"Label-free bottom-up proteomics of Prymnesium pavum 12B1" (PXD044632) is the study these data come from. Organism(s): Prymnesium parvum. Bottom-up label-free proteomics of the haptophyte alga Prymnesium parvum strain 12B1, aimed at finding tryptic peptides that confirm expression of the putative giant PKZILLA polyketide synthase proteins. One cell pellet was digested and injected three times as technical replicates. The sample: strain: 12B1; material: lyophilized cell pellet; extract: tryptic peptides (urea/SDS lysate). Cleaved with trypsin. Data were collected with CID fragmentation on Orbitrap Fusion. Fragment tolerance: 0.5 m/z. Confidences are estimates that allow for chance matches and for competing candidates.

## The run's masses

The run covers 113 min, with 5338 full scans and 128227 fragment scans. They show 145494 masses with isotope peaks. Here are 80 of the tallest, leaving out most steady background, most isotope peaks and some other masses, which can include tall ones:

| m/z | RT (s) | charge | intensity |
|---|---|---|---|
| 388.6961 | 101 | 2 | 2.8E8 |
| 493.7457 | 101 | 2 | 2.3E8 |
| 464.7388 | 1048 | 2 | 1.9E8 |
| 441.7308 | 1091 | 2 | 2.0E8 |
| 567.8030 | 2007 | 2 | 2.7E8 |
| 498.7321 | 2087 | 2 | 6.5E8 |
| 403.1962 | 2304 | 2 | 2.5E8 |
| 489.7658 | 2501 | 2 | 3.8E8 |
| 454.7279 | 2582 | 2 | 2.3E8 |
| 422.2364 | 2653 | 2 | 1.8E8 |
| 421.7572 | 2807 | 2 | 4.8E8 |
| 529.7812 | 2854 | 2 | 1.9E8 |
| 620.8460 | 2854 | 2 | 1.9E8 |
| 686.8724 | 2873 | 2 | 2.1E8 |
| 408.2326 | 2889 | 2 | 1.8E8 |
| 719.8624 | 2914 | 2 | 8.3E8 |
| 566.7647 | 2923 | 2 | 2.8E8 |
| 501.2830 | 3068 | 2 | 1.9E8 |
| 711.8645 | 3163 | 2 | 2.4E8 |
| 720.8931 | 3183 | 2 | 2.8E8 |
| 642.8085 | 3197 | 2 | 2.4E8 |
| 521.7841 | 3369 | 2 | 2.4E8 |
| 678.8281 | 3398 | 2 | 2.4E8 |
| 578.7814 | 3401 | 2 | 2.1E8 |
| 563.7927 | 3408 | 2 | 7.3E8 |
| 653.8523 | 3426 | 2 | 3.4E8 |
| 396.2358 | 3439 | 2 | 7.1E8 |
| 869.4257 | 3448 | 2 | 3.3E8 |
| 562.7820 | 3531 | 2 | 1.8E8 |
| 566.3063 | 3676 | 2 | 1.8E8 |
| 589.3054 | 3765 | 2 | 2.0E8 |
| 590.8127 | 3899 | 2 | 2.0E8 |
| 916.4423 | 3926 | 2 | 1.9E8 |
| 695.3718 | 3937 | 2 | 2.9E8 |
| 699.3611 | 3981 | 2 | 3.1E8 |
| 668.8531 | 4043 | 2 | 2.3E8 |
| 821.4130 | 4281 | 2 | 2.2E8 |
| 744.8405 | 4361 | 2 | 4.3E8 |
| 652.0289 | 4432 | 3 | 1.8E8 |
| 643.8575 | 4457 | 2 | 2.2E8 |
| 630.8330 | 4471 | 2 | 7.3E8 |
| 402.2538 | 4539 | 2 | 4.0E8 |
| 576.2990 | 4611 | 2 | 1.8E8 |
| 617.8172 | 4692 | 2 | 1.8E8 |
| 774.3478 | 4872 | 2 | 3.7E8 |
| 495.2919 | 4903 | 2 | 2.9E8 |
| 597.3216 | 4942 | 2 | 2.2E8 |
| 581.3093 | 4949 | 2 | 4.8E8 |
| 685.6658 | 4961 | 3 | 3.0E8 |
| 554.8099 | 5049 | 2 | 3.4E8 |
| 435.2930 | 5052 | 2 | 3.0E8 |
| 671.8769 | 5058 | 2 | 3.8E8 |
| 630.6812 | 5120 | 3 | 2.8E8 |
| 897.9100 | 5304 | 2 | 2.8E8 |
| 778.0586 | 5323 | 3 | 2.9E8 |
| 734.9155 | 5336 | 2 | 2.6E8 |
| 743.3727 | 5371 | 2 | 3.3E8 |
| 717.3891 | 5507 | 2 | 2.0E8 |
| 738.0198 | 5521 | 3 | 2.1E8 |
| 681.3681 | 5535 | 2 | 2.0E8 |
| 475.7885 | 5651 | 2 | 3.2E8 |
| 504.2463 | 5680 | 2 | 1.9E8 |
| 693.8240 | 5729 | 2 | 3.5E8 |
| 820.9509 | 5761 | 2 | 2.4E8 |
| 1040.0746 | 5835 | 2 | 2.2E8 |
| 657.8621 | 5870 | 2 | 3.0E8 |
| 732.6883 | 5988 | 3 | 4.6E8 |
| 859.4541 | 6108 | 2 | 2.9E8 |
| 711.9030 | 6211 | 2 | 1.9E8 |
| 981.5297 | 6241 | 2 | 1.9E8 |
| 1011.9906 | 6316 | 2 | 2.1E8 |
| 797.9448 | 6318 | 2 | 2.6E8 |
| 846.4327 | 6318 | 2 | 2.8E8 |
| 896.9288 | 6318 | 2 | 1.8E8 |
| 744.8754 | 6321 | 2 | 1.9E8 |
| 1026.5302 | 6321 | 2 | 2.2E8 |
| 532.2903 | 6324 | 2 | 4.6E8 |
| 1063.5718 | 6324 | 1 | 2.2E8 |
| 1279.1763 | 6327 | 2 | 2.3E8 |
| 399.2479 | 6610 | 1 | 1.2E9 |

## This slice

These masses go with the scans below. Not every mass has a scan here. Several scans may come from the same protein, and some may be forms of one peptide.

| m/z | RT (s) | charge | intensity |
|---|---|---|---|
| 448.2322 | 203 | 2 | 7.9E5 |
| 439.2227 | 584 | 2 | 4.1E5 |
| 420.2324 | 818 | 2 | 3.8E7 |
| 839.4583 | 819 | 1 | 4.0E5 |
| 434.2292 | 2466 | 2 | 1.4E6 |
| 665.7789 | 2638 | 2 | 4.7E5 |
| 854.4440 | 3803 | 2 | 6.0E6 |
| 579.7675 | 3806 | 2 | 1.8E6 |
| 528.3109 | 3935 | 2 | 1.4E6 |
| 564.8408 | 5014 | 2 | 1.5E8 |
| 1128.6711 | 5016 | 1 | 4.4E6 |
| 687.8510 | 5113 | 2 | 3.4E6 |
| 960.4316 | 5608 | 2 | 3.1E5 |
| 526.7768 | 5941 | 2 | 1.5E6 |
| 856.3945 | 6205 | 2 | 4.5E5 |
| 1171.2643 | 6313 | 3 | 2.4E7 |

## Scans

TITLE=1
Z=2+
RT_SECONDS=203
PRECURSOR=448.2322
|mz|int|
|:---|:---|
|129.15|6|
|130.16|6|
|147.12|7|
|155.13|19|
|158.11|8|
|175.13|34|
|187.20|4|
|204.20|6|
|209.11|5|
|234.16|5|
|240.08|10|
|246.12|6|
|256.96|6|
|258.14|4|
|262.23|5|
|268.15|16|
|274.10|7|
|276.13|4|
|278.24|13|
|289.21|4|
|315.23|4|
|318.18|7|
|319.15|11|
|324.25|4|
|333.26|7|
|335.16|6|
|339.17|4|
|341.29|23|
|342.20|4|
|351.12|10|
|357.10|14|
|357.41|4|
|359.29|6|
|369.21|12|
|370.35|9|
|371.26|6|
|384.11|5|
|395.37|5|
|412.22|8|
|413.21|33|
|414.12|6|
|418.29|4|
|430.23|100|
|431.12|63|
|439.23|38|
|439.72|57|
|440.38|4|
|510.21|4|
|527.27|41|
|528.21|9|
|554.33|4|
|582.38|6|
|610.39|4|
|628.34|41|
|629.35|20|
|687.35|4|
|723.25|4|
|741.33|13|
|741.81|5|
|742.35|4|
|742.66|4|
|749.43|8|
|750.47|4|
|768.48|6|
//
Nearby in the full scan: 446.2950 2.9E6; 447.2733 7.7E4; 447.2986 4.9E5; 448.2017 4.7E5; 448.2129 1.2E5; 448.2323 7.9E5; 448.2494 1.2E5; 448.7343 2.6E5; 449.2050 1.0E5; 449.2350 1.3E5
Ranking:
#1 GPLTGEGHK (confidence 0.99)
Assigned peaks: prec-H2O 2+ at 439.72; y6 at 628.34; y5 at 527.27; y3 at 341.29; y6 M+1 at 629.35; b2 at 155.13; b3 at 268.15; y7 at 741.33; b4 at 369.21; a3 at 240.08; y5 M+1 at 528.21; b8 at 749.43; y1 at 147.12; y1-H2O at 129.15; y3-NH3 at 324.25; y6-H2O at 610.39; b8 M+1 at 750.47; y5-NH3 at 510.21

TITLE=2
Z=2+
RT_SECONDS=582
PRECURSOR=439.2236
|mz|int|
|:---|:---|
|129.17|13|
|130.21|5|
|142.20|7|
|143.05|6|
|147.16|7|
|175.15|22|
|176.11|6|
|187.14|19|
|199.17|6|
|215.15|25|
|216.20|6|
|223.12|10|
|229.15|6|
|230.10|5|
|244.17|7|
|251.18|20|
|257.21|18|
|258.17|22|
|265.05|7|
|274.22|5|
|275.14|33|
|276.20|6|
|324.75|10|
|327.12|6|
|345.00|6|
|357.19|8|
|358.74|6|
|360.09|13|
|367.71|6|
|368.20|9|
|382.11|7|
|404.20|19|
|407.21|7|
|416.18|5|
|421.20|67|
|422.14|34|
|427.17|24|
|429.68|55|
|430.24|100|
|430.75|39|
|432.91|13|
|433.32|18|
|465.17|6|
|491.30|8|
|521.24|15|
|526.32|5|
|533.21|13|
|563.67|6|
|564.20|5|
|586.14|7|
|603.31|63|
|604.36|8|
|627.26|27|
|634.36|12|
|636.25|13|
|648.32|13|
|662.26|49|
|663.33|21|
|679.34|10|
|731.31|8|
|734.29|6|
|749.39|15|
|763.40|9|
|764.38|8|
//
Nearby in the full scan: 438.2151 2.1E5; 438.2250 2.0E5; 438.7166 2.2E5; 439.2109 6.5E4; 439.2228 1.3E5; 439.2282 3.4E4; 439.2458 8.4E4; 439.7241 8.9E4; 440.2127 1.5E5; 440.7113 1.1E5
Ranking:
#1 QDLVM(+15.99)QK (confidence 0.99)
Assigned peaks: prec-H2O 2+ at 430.24; b5 at 603.31; y2 at 275.14; y2-NH3 at 258.17; y3-H2O at 404.20; y2-H2O at 257.21; y4 at 521.24; y6 at 749.39; y5 at 634.36; b3 at 357.19; b5 M+1 at 604.36; b2 at 244.17; b5-NH3 at 586.14; y1 at 147.16

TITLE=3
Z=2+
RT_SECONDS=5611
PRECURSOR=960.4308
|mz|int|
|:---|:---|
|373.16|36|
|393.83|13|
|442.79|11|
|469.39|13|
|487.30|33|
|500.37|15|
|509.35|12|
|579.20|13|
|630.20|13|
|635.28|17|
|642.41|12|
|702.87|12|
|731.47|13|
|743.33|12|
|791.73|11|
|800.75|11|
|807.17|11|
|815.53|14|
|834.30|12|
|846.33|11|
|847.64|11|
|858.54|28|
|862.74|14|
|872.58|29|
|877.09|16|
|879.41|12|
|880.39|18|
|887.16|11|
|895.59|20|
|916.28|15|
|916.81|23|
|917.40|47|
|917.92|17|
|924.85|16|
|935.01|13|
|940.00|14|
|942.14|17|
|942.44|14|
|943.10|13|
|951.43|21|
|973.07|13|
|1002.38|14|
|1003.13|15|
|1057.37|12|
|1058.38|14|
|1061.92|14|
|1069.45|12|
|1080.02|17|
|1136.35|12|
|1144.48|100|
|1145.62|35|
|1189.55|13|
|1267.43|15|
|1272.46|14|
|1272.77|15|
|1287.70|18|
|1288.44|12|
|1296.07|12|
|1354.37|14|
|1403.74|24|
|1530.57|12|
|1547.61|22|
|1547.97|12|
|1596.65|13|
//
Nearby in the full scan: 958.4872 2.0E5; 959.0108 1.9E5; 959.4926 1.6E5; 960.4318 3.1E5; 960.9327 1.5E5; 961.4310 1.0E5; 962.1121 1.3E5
Ranking:
#1 EMQQMQGGIADMLNPEK (confidence 0.99)
Assigned peaks: y11 at 1144.48; y8 at 917.40; y3 at 373.16; y11 M+1 at 1145.62; y4 at 487.30; y13 at 1403.74; b14 at 1547.61; prec-H2O 2+ at 951.43; y12 at 1272.77; y6 at 731.47; b11 at 1189.55; b5-H2O at 630.20; b10-NH3 at 1057.37; b14-NH3 at 1530.57; y10-H2O at 1069.45; y7 at 846.33

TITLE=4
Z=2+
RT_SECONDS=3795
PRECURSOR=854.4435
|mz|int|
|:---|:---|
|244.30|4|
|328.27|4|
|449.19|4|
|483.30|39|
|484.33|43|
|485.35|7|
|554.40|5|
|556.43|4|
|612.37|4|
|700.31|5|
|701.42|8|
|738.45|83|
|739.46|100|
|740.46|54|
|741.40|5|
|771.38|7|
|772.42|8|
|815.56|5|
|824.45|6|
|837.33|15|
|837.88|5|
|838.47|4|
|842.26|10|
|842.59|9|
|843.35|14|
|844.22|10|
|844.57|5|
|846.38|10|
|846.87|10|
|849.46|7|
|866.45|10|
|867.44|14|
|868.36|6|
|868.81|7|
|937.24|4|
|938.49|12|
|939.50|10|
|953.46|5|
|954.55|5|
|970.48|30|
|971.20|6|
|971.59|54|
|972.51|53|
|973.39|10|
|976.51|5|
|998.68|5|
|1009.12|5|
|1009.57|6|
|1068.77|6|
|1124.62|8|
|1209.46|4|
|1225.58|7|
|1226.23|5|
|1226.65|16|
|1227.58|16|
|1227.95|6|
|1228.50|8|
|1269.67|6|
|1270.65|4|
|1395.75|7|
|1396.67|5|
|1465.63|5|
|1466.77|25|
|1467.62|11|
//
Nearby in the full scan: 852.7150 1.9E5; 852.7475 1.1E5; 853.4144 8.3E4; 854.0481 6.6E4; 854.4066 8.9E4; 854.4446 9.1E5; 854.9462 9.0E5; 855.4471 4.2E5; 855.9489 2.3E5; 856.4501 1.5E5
Ranking:
#1 ELEAQLASQQAHARR (confidence 0.35)
#2 anything else (confidence 0.65)
Assigned peaks: y6 at 738.45; b9 at 970.48; prec-NH3 2+ at 846.38; y7 at 866.45; b8 at 842.59; y7-NH3 at 849.46; b8-H2O at 824.45; y13 at 1465.63

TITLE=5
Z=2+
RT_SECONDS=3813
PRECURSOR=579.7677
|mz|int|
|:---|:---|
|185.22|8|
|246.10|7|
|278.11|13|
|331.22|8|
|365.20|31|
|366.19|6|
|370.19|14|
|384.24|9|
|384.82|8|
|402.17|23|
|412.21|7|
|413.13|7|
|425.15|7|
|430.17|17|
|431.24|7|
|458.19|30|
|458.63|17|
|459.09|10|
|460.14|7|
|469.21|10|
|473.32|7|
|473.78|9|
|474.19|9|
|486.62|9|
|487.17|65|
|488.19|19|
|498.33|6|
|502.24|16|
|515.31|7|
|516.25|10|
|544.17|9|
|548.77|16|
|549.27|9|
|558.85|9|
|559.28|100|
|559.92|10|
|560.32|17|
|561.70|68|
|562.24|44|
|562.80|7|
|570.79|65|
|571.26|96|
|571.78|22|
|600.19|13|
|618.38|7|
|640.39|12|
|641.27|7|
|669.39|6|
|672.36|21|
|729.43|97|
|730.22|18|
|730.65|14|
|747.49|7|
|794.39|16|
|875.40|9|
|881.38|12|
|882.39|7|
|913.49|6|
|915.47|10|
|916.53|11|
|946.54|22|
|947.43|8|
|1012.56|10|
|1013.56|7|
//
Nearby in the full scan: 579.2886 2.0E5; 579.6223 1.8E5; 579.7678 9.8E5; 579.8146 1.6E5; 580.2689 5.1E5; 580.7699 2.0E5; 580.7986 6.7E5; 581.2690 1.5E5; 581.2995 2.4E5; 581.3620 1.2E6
Ranking:
#1 (+27.99)-TNWGIGHSMK (confidence 0.90)
Assigned peaks: y5 at 559.28; y7 at 729.43; prec-H2O 2+ at 571.26; b4 at 487.17; y3 at 365.20; y8 2+ at 458.19; a3 at 402.17; y6 at 672.36; b4 M+1 at 488.19; b3 at 430.17; y4 at 502.24; b7 at 794.39; y2 at 278.11; b5 at 600.19; b8 at 881.38; b9 or y9-NH3 at 1012.56; y8 at 915.47; b4-H2O at 469.21; b3-H2O at 412.21; b8 M+1 at 882.39; y9 2+ at 515.31; b3 M+1 at 431.24; y3 M+1 at 366.19

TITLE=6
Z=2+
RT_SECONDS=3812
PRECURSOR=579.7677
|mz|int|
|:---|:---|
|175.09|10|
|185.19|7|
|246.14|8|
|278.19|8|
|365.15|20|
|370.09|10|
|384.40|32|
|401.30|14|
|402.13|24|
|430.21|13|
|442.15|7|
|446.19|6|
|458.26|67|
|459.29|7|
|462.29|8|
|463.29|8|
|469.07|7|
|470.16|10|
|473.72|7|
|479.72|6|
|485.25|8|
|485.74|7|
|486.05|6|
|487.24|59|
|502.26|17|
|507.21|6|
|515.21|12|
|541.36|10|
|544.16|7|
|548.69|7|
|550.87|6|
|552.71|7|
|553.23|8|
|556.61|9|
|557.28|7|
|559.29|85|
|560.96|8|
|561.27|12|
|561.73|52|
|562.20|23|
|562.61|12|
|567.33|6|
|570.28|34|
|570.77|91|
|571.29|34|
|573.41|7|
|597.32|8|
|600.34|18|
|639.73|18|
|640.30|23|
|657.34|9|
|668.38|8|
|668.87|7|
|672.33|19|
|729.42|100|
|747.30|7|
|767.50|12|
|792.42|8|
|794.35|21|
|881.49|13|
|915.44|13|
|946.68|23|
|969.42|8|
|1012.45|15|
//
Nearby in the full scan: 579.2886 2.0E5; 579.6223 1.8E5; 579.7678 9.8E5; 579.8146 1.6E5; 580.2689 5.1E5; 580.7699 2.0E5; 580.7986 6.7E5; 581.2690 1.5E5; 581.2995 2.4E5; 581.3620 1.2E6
Same precursor as scan 5 and at about the same time. Recurring here: that scan's y3, y4, y5, y6, y7, y8, y8 2+ and y9 2+.
Ranking:
#1 (+27.99)-TNWGIGHSMK (confidence 0.90)
Assigned peaks: y7 at 729.42; prec-H2O 2+ at 570.77; y5 at 559.29; y8 2+ at 458.26; b4 at 487.24; a3 at 402.13; b6-NH3 at 640.30; b7 at 794.35; y3 at 365.15; y6 at 672.33; b5 at 600.34; y4 at 502.26; b9 at 1012.45; b8 at 881.49; y8 at 915.44; b3 at 430.21; y9 2+ at 515.21; b4-NH3 at 470.16; b6 at 657.34; y4-NH3 at 485.25; y2 at 278.19; b4-H2O at 469.07

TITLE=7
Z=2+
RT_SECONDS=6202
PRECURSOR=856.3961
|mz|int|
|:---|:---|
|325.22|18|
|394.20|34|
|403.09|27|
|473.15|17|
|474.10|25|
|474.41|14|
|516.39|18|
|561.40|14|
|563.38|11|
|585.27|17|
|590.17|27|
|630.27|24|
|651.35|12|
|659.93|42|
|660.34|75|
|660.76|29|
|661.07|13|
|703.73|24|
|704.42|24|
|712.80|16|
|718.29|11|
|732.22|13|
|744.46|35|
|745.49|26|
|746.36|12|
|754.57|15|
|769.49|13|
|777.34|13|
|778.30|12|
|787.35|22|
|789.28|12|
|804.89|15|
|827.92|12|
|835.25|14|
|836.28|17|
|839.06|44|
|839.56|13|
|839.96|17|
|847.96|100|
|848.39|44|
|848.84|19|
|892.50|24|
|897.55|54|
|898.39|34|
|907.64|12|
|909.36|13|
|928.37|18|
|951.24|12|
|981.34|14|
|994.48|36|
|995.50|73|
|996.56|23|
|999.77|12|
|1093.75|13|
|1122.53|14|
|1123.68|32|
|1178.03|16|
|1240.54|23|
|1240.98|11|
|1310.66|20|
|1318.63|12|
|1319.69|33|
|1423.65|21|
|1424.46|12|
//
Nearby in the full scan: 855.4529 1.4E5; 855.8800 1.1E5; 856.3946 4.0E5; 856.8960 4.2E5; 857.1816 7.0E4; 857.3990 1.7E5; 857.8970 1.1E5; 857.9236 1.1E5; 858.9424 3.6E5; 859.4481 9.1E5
Ranking:
#1 (+27.99)-DYSPVQSYNNLLDR (confidence 0.85)
#2 anything else (confidence 0.15)
Assigned peaks: y11 2+ at 660.34; y8 at 994.48; y6 at 744.46; b3 at 394.20; b5 at 590.17; y3 at 403.09; y5 at 630.27; b7-H2O at 787.35; y4 at 516.39; b4-H2O at 473.15; y9 at 1122.53; y11 at 1318.63; b8-NH3 at 951.24; y7 at 907.64; b6 at 718.29

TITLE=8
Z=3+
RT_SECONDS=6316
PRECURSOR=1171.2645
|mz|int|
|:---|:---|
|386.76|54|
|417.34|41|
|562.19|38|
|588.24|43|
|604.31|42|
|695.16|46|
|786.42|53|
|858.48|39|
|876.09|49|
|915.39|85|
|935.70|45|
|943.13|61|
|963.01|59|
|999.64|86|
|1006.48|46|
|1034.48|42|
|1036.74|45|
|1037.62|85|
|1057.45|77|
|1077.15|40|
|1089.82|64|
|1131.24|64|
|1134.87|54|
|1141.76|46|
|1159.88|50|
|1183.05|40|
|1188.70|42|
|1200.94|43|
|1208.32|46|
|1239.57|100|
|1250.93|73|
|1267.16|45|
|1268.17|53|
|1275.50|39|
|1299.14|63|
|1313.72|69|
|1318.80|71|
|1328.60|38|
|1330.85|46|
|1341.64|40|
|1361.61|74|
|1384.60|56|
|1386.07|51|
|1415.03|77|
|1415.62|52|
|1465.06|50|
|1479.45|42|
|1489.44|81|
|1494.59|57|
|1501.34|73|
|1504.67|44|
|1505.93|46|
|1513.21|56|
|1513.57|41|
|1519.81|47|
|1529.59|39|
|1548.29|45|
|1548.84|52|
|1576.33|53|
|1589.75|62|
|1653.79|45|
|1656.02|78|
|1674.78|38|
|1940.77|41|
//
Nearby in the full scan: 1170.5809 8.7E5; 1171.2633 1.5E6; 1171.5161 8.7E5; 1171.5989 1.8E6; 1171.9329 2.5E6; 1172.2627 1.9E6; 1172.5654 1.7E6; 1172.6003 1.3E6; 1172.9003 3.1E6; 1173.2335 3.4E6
Ranking:
#1 WVQSLHVLAPGNTAPNALATSSYAFGGDVVAVNGK (confidence 0.90)
Assigned peaks: y26 2+ at 1239.57; y10 at 915.39; b25 2+ at 1299.14; b30 2+ at 1513.21; b15 2+ or y16 2+ at 786.42; b18 2+ at 935.70; b31 2+ at 1548.29; b9 at 1034.48; b11 at 1188.70; y4 at 417.34; y9 at 858.48; y27 2+ at 1275.50

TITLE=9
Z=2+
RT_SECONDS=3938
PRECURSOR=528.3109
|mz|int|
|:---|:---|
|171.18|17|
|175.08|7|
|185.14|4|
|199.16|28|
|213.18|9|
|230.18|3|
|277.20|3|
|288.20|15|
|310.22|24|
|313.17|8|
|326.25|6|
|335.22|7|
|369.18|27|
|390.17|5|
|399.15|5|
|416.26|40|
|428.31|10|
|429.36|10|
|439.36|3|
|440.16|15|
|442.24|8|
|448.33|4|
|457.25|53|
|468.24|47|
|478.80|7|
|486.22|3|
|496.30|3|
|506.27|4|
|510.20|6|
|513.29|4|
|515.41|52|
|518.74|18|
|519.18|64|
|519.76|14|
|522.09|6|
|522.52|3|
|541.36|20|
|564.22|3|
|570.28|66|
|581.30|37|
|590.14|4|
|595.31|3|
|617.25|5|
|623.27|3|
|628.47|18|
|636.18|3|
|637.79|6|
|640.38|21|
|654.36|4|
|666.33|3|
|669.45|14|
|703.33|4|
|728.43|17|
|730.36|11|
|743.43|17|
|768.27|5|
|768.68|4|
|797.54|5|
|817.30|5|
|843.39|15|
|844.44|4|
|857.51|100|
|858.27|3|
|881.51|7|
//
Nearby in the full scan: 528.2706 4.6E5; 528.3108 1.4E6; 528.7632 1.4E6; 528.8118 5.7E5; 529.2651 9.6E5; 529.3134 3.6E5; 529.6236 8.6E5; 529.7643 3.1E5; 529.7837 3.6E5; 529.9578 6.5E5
Ranking:
#1 VVNDLVQLR (confidence 0.99)
Assigned peaks: y7 at 857.51; prec-H2O 2+ at 519.18; y4 at 515.41; y3 at 416.26; b2 at 199.16; b6 at 640.38; b5 at 541.36; y5 at 628.47; a2 at 171.18; y6 at 743.43; y2 at 288.20; b4 at 428.31; b3 at 313.17; y1 at 175.08; b8 at 881.51; y8 2+ at 478.80; a5 at 513.29; b6-NH3 at 623.27

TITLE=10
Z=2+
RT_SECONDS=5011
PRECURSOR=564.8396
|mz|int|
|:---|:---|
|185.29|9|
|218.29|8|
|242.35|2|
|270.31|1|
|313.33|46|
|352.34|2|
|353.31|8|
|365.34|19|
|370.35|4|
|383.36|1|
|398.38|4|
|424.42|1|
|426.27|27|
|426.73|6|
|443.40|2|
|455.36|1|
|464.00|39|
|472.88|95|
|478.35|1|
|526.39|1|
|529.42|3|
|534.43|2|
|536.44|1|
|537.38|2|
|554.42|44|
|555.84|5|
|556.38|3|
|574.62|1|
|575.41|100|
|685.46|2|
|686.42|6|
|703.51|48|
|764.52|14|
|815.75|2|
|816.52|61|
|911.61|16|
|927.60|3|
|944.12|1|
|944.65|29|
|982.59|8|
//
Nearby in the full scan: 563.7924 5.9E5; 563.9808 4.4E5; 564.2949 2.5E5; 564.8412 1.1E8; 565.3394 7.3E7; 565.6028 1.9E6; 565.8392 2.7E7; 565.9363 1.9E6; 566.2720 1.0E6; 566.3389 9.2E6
Ranking:
#1 AIQLQPIFAK (confidence 0.99)
Assigned peaks: y5 at 575.41; y8 2+ at 472.88; y7 at 816.52; y6 at 703.51; b3 at 313.33; b5 at 554.42; y8 at 944.65; b4 at 426.27; y3 at 365.34; b8 at 911.61; b7 at 764.52; b2 at 185.29; b9 at 982.59; y2 at 218.29; y6-NH3 at 686.42; prec-H2O 2+ at 555.84; a4 at 398.38; y8-NH3 at 927.60; y9 2+ at 529.42; b5-NH3 at 537.38; b5-H2O at 536.44; y4 at 478.35

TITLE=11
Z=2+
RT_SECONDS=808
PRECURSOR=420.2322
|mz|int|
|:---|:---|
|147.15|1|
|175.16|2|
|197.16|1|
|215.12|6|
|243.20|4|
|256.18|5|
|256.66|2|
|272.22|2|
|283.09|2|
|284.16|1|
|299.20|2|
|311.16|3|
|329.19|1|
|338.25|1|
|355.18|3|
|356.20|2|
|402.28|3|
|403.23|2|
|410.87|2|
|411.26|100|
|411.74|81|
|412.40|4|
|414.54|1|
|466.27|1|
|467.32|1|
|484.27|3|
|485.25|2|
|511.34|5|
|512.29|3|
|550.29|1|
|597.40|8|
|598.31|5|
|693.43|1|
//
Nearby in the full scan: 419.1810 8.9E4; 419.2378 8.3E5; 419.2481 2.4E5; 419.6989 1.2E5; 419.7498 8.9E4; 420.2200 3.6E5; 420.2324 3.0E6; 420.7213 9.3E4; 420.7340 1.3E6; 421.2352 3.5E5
Ranking:
#1 EILEAHK (confidence 0.99)
Assigned peaks: prec-H2O 2+ at 411.26; y5 at 597.40; a2 at 215.12; b2 at 243.20; y4 at 484.27; y3 at 355.18; y5 2+ at 299.20; y1 at 147.15

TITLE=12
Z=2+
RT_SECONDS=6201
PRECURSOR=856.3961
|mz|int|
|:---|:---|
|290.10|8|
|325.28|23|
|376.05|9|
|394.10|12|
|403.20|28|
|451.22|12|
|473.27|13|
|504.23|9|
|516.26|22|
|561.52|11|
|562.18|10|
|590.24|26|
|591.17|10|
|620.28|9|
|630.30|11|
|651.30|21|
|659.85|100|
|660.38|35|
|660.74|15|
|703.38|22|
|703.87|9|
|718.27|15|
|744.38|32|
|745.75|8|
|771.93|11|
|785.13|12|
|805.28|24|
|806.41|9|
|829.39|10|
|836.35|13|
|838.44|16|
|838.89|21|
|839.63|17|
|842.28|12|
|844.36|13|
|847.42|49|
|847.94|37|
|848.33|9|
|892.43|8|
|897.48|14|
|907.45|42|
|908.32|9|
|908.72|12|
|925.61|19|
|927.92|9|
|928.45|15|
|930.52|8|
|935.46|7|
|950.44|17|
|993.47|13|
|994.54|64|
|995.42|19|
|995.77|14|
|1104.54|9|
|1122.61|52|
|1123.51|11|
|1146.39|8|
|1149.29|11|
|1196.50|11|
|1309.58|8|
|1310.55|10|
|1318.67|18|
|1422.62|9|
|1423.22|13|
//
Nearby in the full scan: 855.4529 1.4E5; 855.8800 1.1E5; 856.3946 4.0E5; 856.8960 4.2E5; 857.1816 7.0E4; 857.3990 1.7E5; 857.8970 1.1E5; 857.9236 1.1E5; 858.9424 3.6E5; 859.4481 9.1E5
The same precursor as scan 7 and at about the same time. The peaks in common include scan 7's y4, y5, y6, y7, y8, y9, y11 and y11 2+.
Ranking:
#1 (+27.99)-DYSPVQSYNNLLDR (confidence 0.85)
#2 anything else (confidence 0.15)
Assigned peaks: y11 2+ at 659.85; y8 at 994.54; y9 at 1122.61; prec-H2O 2+ at 847.42; y7 at 907.45; y6 at 744.38; y3 at 403.20; b5 at 590.24; b7 at 805.28; y4 at 516.26; y12 2+ at 703.38; y8 M+1 at 995.42; y11 at 1318.67; b8-H2O at 950.44; b6 at 718.27; y13 2+ at 785.13; b3 at 394.10; y9 M+1 at 1123.51; y5 at 630.30; b10 at 1196.50; b5 M+1 at 591.17; a5 or y9 2+ at 562.18; y7 M+1 at 908.32; y9-H2O at 1104.54; b7 M+1 at 806.41; b3-H2O at 376.05; b12 at 1422.62; b11 at 1309.58; y2 at 290.10

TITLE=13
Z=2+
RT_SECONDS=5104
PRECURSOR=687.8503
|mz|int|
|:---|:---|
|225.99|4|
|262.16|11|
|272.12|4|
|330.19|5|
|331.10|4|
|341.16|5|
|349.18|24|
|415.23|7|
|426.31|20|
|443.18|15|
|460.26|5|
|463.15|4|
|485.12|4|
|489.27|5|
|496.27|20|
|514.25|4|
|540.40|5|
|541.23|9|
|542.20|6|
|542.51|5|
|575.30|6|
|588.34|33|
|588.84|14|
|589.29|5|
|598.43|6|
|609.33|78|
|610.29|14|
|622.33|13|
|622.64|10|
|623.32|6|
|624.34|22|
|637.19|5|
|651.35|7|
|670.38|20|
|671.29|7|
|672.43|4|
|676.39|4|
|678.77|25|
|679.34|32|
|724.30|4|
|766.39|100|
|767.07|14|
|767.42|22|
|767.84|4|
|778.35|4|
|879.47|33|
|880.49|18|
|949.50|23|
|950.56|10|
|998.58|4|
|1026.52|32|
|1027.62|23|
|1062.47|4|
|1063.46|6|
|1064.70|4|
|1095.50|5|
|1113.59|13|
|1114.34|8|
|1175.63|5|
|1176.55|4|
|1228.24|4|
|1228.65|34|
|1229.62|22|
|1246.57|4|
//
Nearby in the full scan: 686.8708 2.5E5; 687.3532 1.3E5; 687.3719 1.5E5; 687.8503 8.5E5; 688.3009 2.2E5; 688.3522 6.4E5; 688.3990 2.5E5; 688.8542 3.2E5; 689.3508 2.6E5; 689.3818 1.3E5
Ranking:
#1 (+27.99)-ALGRPQDLFSDK (confidence 0.85)
#2 anything else (confidence 0.15)
Assigned peaks: b7 at 766.39; y5 at 609.33; b11 at 1228.65; b8 at 879.47; b9 at 1026.52; prec-H2O 2+ at 679.34; y3 at 349.18; y8 at 949.50; b9 M+1 at 1027.62; b11 M+1 at 1229.62; y4 at 496.27; b4 at 426.31; b8 M+1 at 880.49; y5 M+1 at 610.29; b10 at 1113.59; y2 at 262.16; y8 M+1 at 950.56; b6 at 651.35; b10-H2O at 1095.50; y6 at 724.30; a9 at 998.58

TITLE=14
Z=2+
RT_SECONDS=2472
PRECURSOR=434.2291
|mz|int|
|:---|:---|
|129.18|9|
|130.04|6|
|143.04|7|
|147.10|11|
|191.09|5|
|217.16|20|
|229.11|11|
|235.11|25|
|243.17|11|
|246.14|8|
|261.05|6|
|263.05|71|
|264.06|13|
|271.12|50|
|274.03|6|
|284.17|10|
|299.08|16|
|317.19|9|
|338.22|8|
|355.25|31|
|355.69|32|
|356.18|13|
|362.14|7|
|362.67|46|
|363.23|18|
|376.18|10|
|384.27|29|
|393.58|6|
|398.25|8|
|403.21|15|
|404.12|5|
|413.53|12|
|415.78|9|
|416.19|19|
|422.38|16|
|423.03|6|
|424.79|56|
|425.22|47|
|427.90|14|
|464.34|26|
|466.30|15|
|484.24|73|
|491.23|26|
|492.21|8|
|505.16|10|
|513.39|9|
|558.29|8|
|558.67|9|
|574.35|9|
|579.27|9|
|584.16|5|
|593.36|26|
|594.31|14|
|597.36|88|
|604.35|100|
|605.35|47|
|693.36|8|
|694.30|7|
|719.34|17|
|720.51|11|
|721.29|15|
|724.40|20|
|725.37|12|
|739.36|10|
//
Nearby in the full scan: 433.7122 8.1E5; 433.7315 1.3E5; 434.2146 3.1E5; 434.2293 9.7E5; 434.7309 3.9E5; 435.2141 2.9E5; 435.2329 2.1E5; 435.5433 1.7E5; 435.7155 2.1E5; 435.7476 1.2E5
Compared with scan 11, the neutral mass is about 27.99 Da heavier. Shared peaks include scan 11's y1, y3, y4 and y5. Moved by the same mass: that scan's b2 to 271.12.
Ranking:
#1 (+27.99)-EILEAHK (confidence 0.90)
Assigned peaks: y5 at 597.36; y4 at 484.24; prec-H2O 2+ at 424.79; b2 at 271.12; y6 2+ at 355.69; y3 at 355.25; b3 at 384.27; y4-H2O at 466.30; b6 at 721.29; a2 at 243.17; y1 at 147.10; y2 at 284.17; b4 at 513.39; y3-NH3 at 338.22

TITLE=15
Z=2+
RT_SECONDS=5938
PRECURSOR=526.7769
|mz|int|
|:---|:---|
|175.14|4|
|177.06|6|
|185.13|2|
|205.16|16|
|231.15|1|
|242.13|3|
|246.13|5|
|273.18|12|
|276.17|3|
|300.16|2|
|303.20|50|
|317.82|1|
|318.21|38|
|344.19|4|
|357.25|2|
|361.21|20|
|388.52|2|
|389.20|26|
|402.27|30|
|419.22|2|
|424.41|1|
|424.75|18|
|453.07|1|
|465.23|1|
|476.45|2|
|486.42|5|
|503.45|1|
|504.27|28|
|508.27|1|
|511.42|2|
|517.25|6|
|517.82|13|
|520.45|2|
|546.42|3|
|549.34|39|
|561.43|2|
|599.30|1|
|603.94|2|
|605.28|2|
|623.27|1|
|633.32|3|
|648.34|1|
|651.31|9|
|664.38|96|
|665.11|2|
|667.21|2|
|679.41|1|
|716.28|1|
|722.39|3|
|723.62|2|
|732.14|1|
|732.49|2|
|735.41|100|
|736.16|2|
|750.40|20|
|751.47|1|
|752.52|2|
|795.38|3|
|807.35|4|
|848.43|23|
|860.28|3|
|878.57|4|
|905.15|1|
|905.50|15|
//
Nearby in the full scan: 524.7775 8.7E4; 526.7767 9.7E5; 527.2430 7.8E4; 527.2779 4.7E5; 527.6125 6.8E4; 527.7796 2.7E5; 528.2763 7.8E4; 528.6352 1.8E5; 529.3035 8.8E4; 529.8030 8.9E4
Ranking:
#1 FGLADFVGAR (confidence 0.99)
Assigned peaks: y7 at 735.41; y6 at 664.38; y3 at 303.20; y5 at 549.34; b3 at 318.21; y4 at 402.27; b5 at 504.27; b4 at 389.20; y8 at 848.43; b7 at 750.40; a4 at 361.21; y8 2+ at 424.75; b2 at 205.16; y9 at 905.50; prec-H2O 2+ at 517.82; b6 at 651.31; a2 at 177.06; y2 at 246.13; y1 at 175.14; b9 at 878.57; b8 at 807.35; a7 at 722.39; b6-H2O at 633.32; b3-H2O at 300.16; b7 M+1 at 751.47

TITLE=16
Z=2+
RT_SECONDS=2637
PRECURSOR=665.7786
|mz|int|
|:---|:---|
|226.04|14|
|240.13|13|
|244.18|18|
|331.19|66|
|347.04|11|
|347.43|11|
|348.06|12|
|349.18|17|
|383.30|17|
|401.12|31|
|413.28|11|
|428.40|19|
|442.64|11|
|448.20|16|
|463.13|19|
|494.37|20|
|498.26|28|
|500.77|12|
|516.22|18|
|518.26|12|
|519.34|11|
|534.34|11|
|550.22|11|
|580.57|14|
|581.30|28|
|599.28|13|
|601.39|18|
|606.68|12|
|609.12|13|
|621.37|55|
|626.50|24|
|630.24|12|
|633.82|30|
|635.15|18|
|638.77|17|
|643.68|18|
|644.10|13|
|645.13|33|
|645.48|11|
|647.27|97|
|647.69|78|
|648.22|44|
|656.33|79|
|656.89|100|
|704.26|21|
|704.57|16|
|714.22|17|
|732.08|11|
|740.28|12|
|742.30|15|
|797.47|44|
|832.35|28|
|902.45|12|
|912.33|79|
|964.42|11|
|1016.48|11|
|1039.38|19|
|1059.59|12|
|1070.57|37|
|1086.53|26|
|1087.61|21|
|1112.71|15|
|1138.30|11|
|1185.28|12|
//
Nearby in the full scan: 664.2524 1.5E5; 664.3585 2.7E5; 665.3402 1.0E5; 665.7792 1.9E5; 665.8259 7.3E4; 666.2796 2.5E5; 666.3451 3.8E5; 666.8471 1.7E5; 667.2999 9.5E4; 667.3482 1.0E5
Ranking:
#1 EMGTDESSYGVR (confidence 0.99)
Assigned peaks: prec-H2O 2+ at 656.89; y8 at 912.33; y3 at 331.19; y7 at 797.47; y10 at 1070.57; b4-H2O at 401.12; y5 at 581.30; y4 at 494.37; b10-H2O at 1039.38; y11 2+ at 601.39; b5-H2O at 516.22; b5 at 534.34

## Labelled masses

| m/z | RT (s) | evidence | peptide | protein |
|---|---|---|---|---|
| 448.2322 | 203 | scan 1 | GPLTGEGHK | psaA |
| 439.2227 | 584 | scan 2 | QDLVM(+15.99)QK | Alpha/beta hydrolase fold-3 domain-containing protein (A0AB34J9C6) |
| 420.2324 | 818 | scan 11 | EILEAHK | psaA |
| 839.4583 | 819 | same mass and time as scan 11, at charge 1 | EILEAHK | psaA |
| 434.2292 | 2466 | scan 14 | (+27.99)-EILEAHK | psaA |
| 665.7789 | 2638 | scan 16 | EMGTDESSYGVR | Alpha/beta hydrolase fold-3 domain-containing protein (A0AB34J9C6) |
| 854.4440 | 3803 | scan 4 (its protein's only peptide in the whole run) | ELEAQLASQQAHARR (only a guess) | Uncharacterized protein (A0AB34JV58), if the peptide is right (rests on one peptide) |
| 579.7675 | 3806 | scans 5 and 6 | (+27.99)-TNWGIGHSMK | psaA |
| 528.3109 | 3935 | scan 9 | VVNDLVQLR | Ferrochelatase (A0AB34IDL7) |
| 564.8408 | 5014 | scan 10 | AIQLQPIFAK | psaA |
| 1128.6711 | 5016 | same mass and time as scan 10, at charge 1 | AIQLQPIFAK | psaA |
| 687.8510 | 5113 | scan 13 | (+27.99)-ALGRPQDLFSDK | psaA |
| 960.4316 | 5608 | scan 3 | EMQQMQGGIADMLNPEK | ER membrane protein complex subunit 7 beta-sandwich domain-containing protein (A0AB34JFH1) |
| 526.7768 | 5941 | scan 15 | FGLADFVGAR | Uncharacterized protein (A0AB34IM99) |
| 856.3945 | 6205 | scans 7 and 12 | (+27.99)-DYSPVQSYNNLLDR | psaA |
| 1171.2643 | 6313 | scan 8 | WVQSLHVLAPGNTAPNALATSSYAFGGDVVAVNGK | psaA |

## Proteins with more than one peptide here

- Scans 1, 5, 6, 7, 8, 10, 11, 12, 13 and 14: 7 peptides of Photosystem I P700 chlorophyll A apoprotein A1 (psaA, Q8MAF8). These scans cover residues 250-275, 352-365 and 400-456 of its 465 residues.
- Scans 2 and 16: 2 peptides of Alpha/beta hydrolase fold-3 domain-containing protein (AB1Y20_002913, A0AB34J9C6). These scans cover residues 467-473 and 866-877 of its 1917 residues.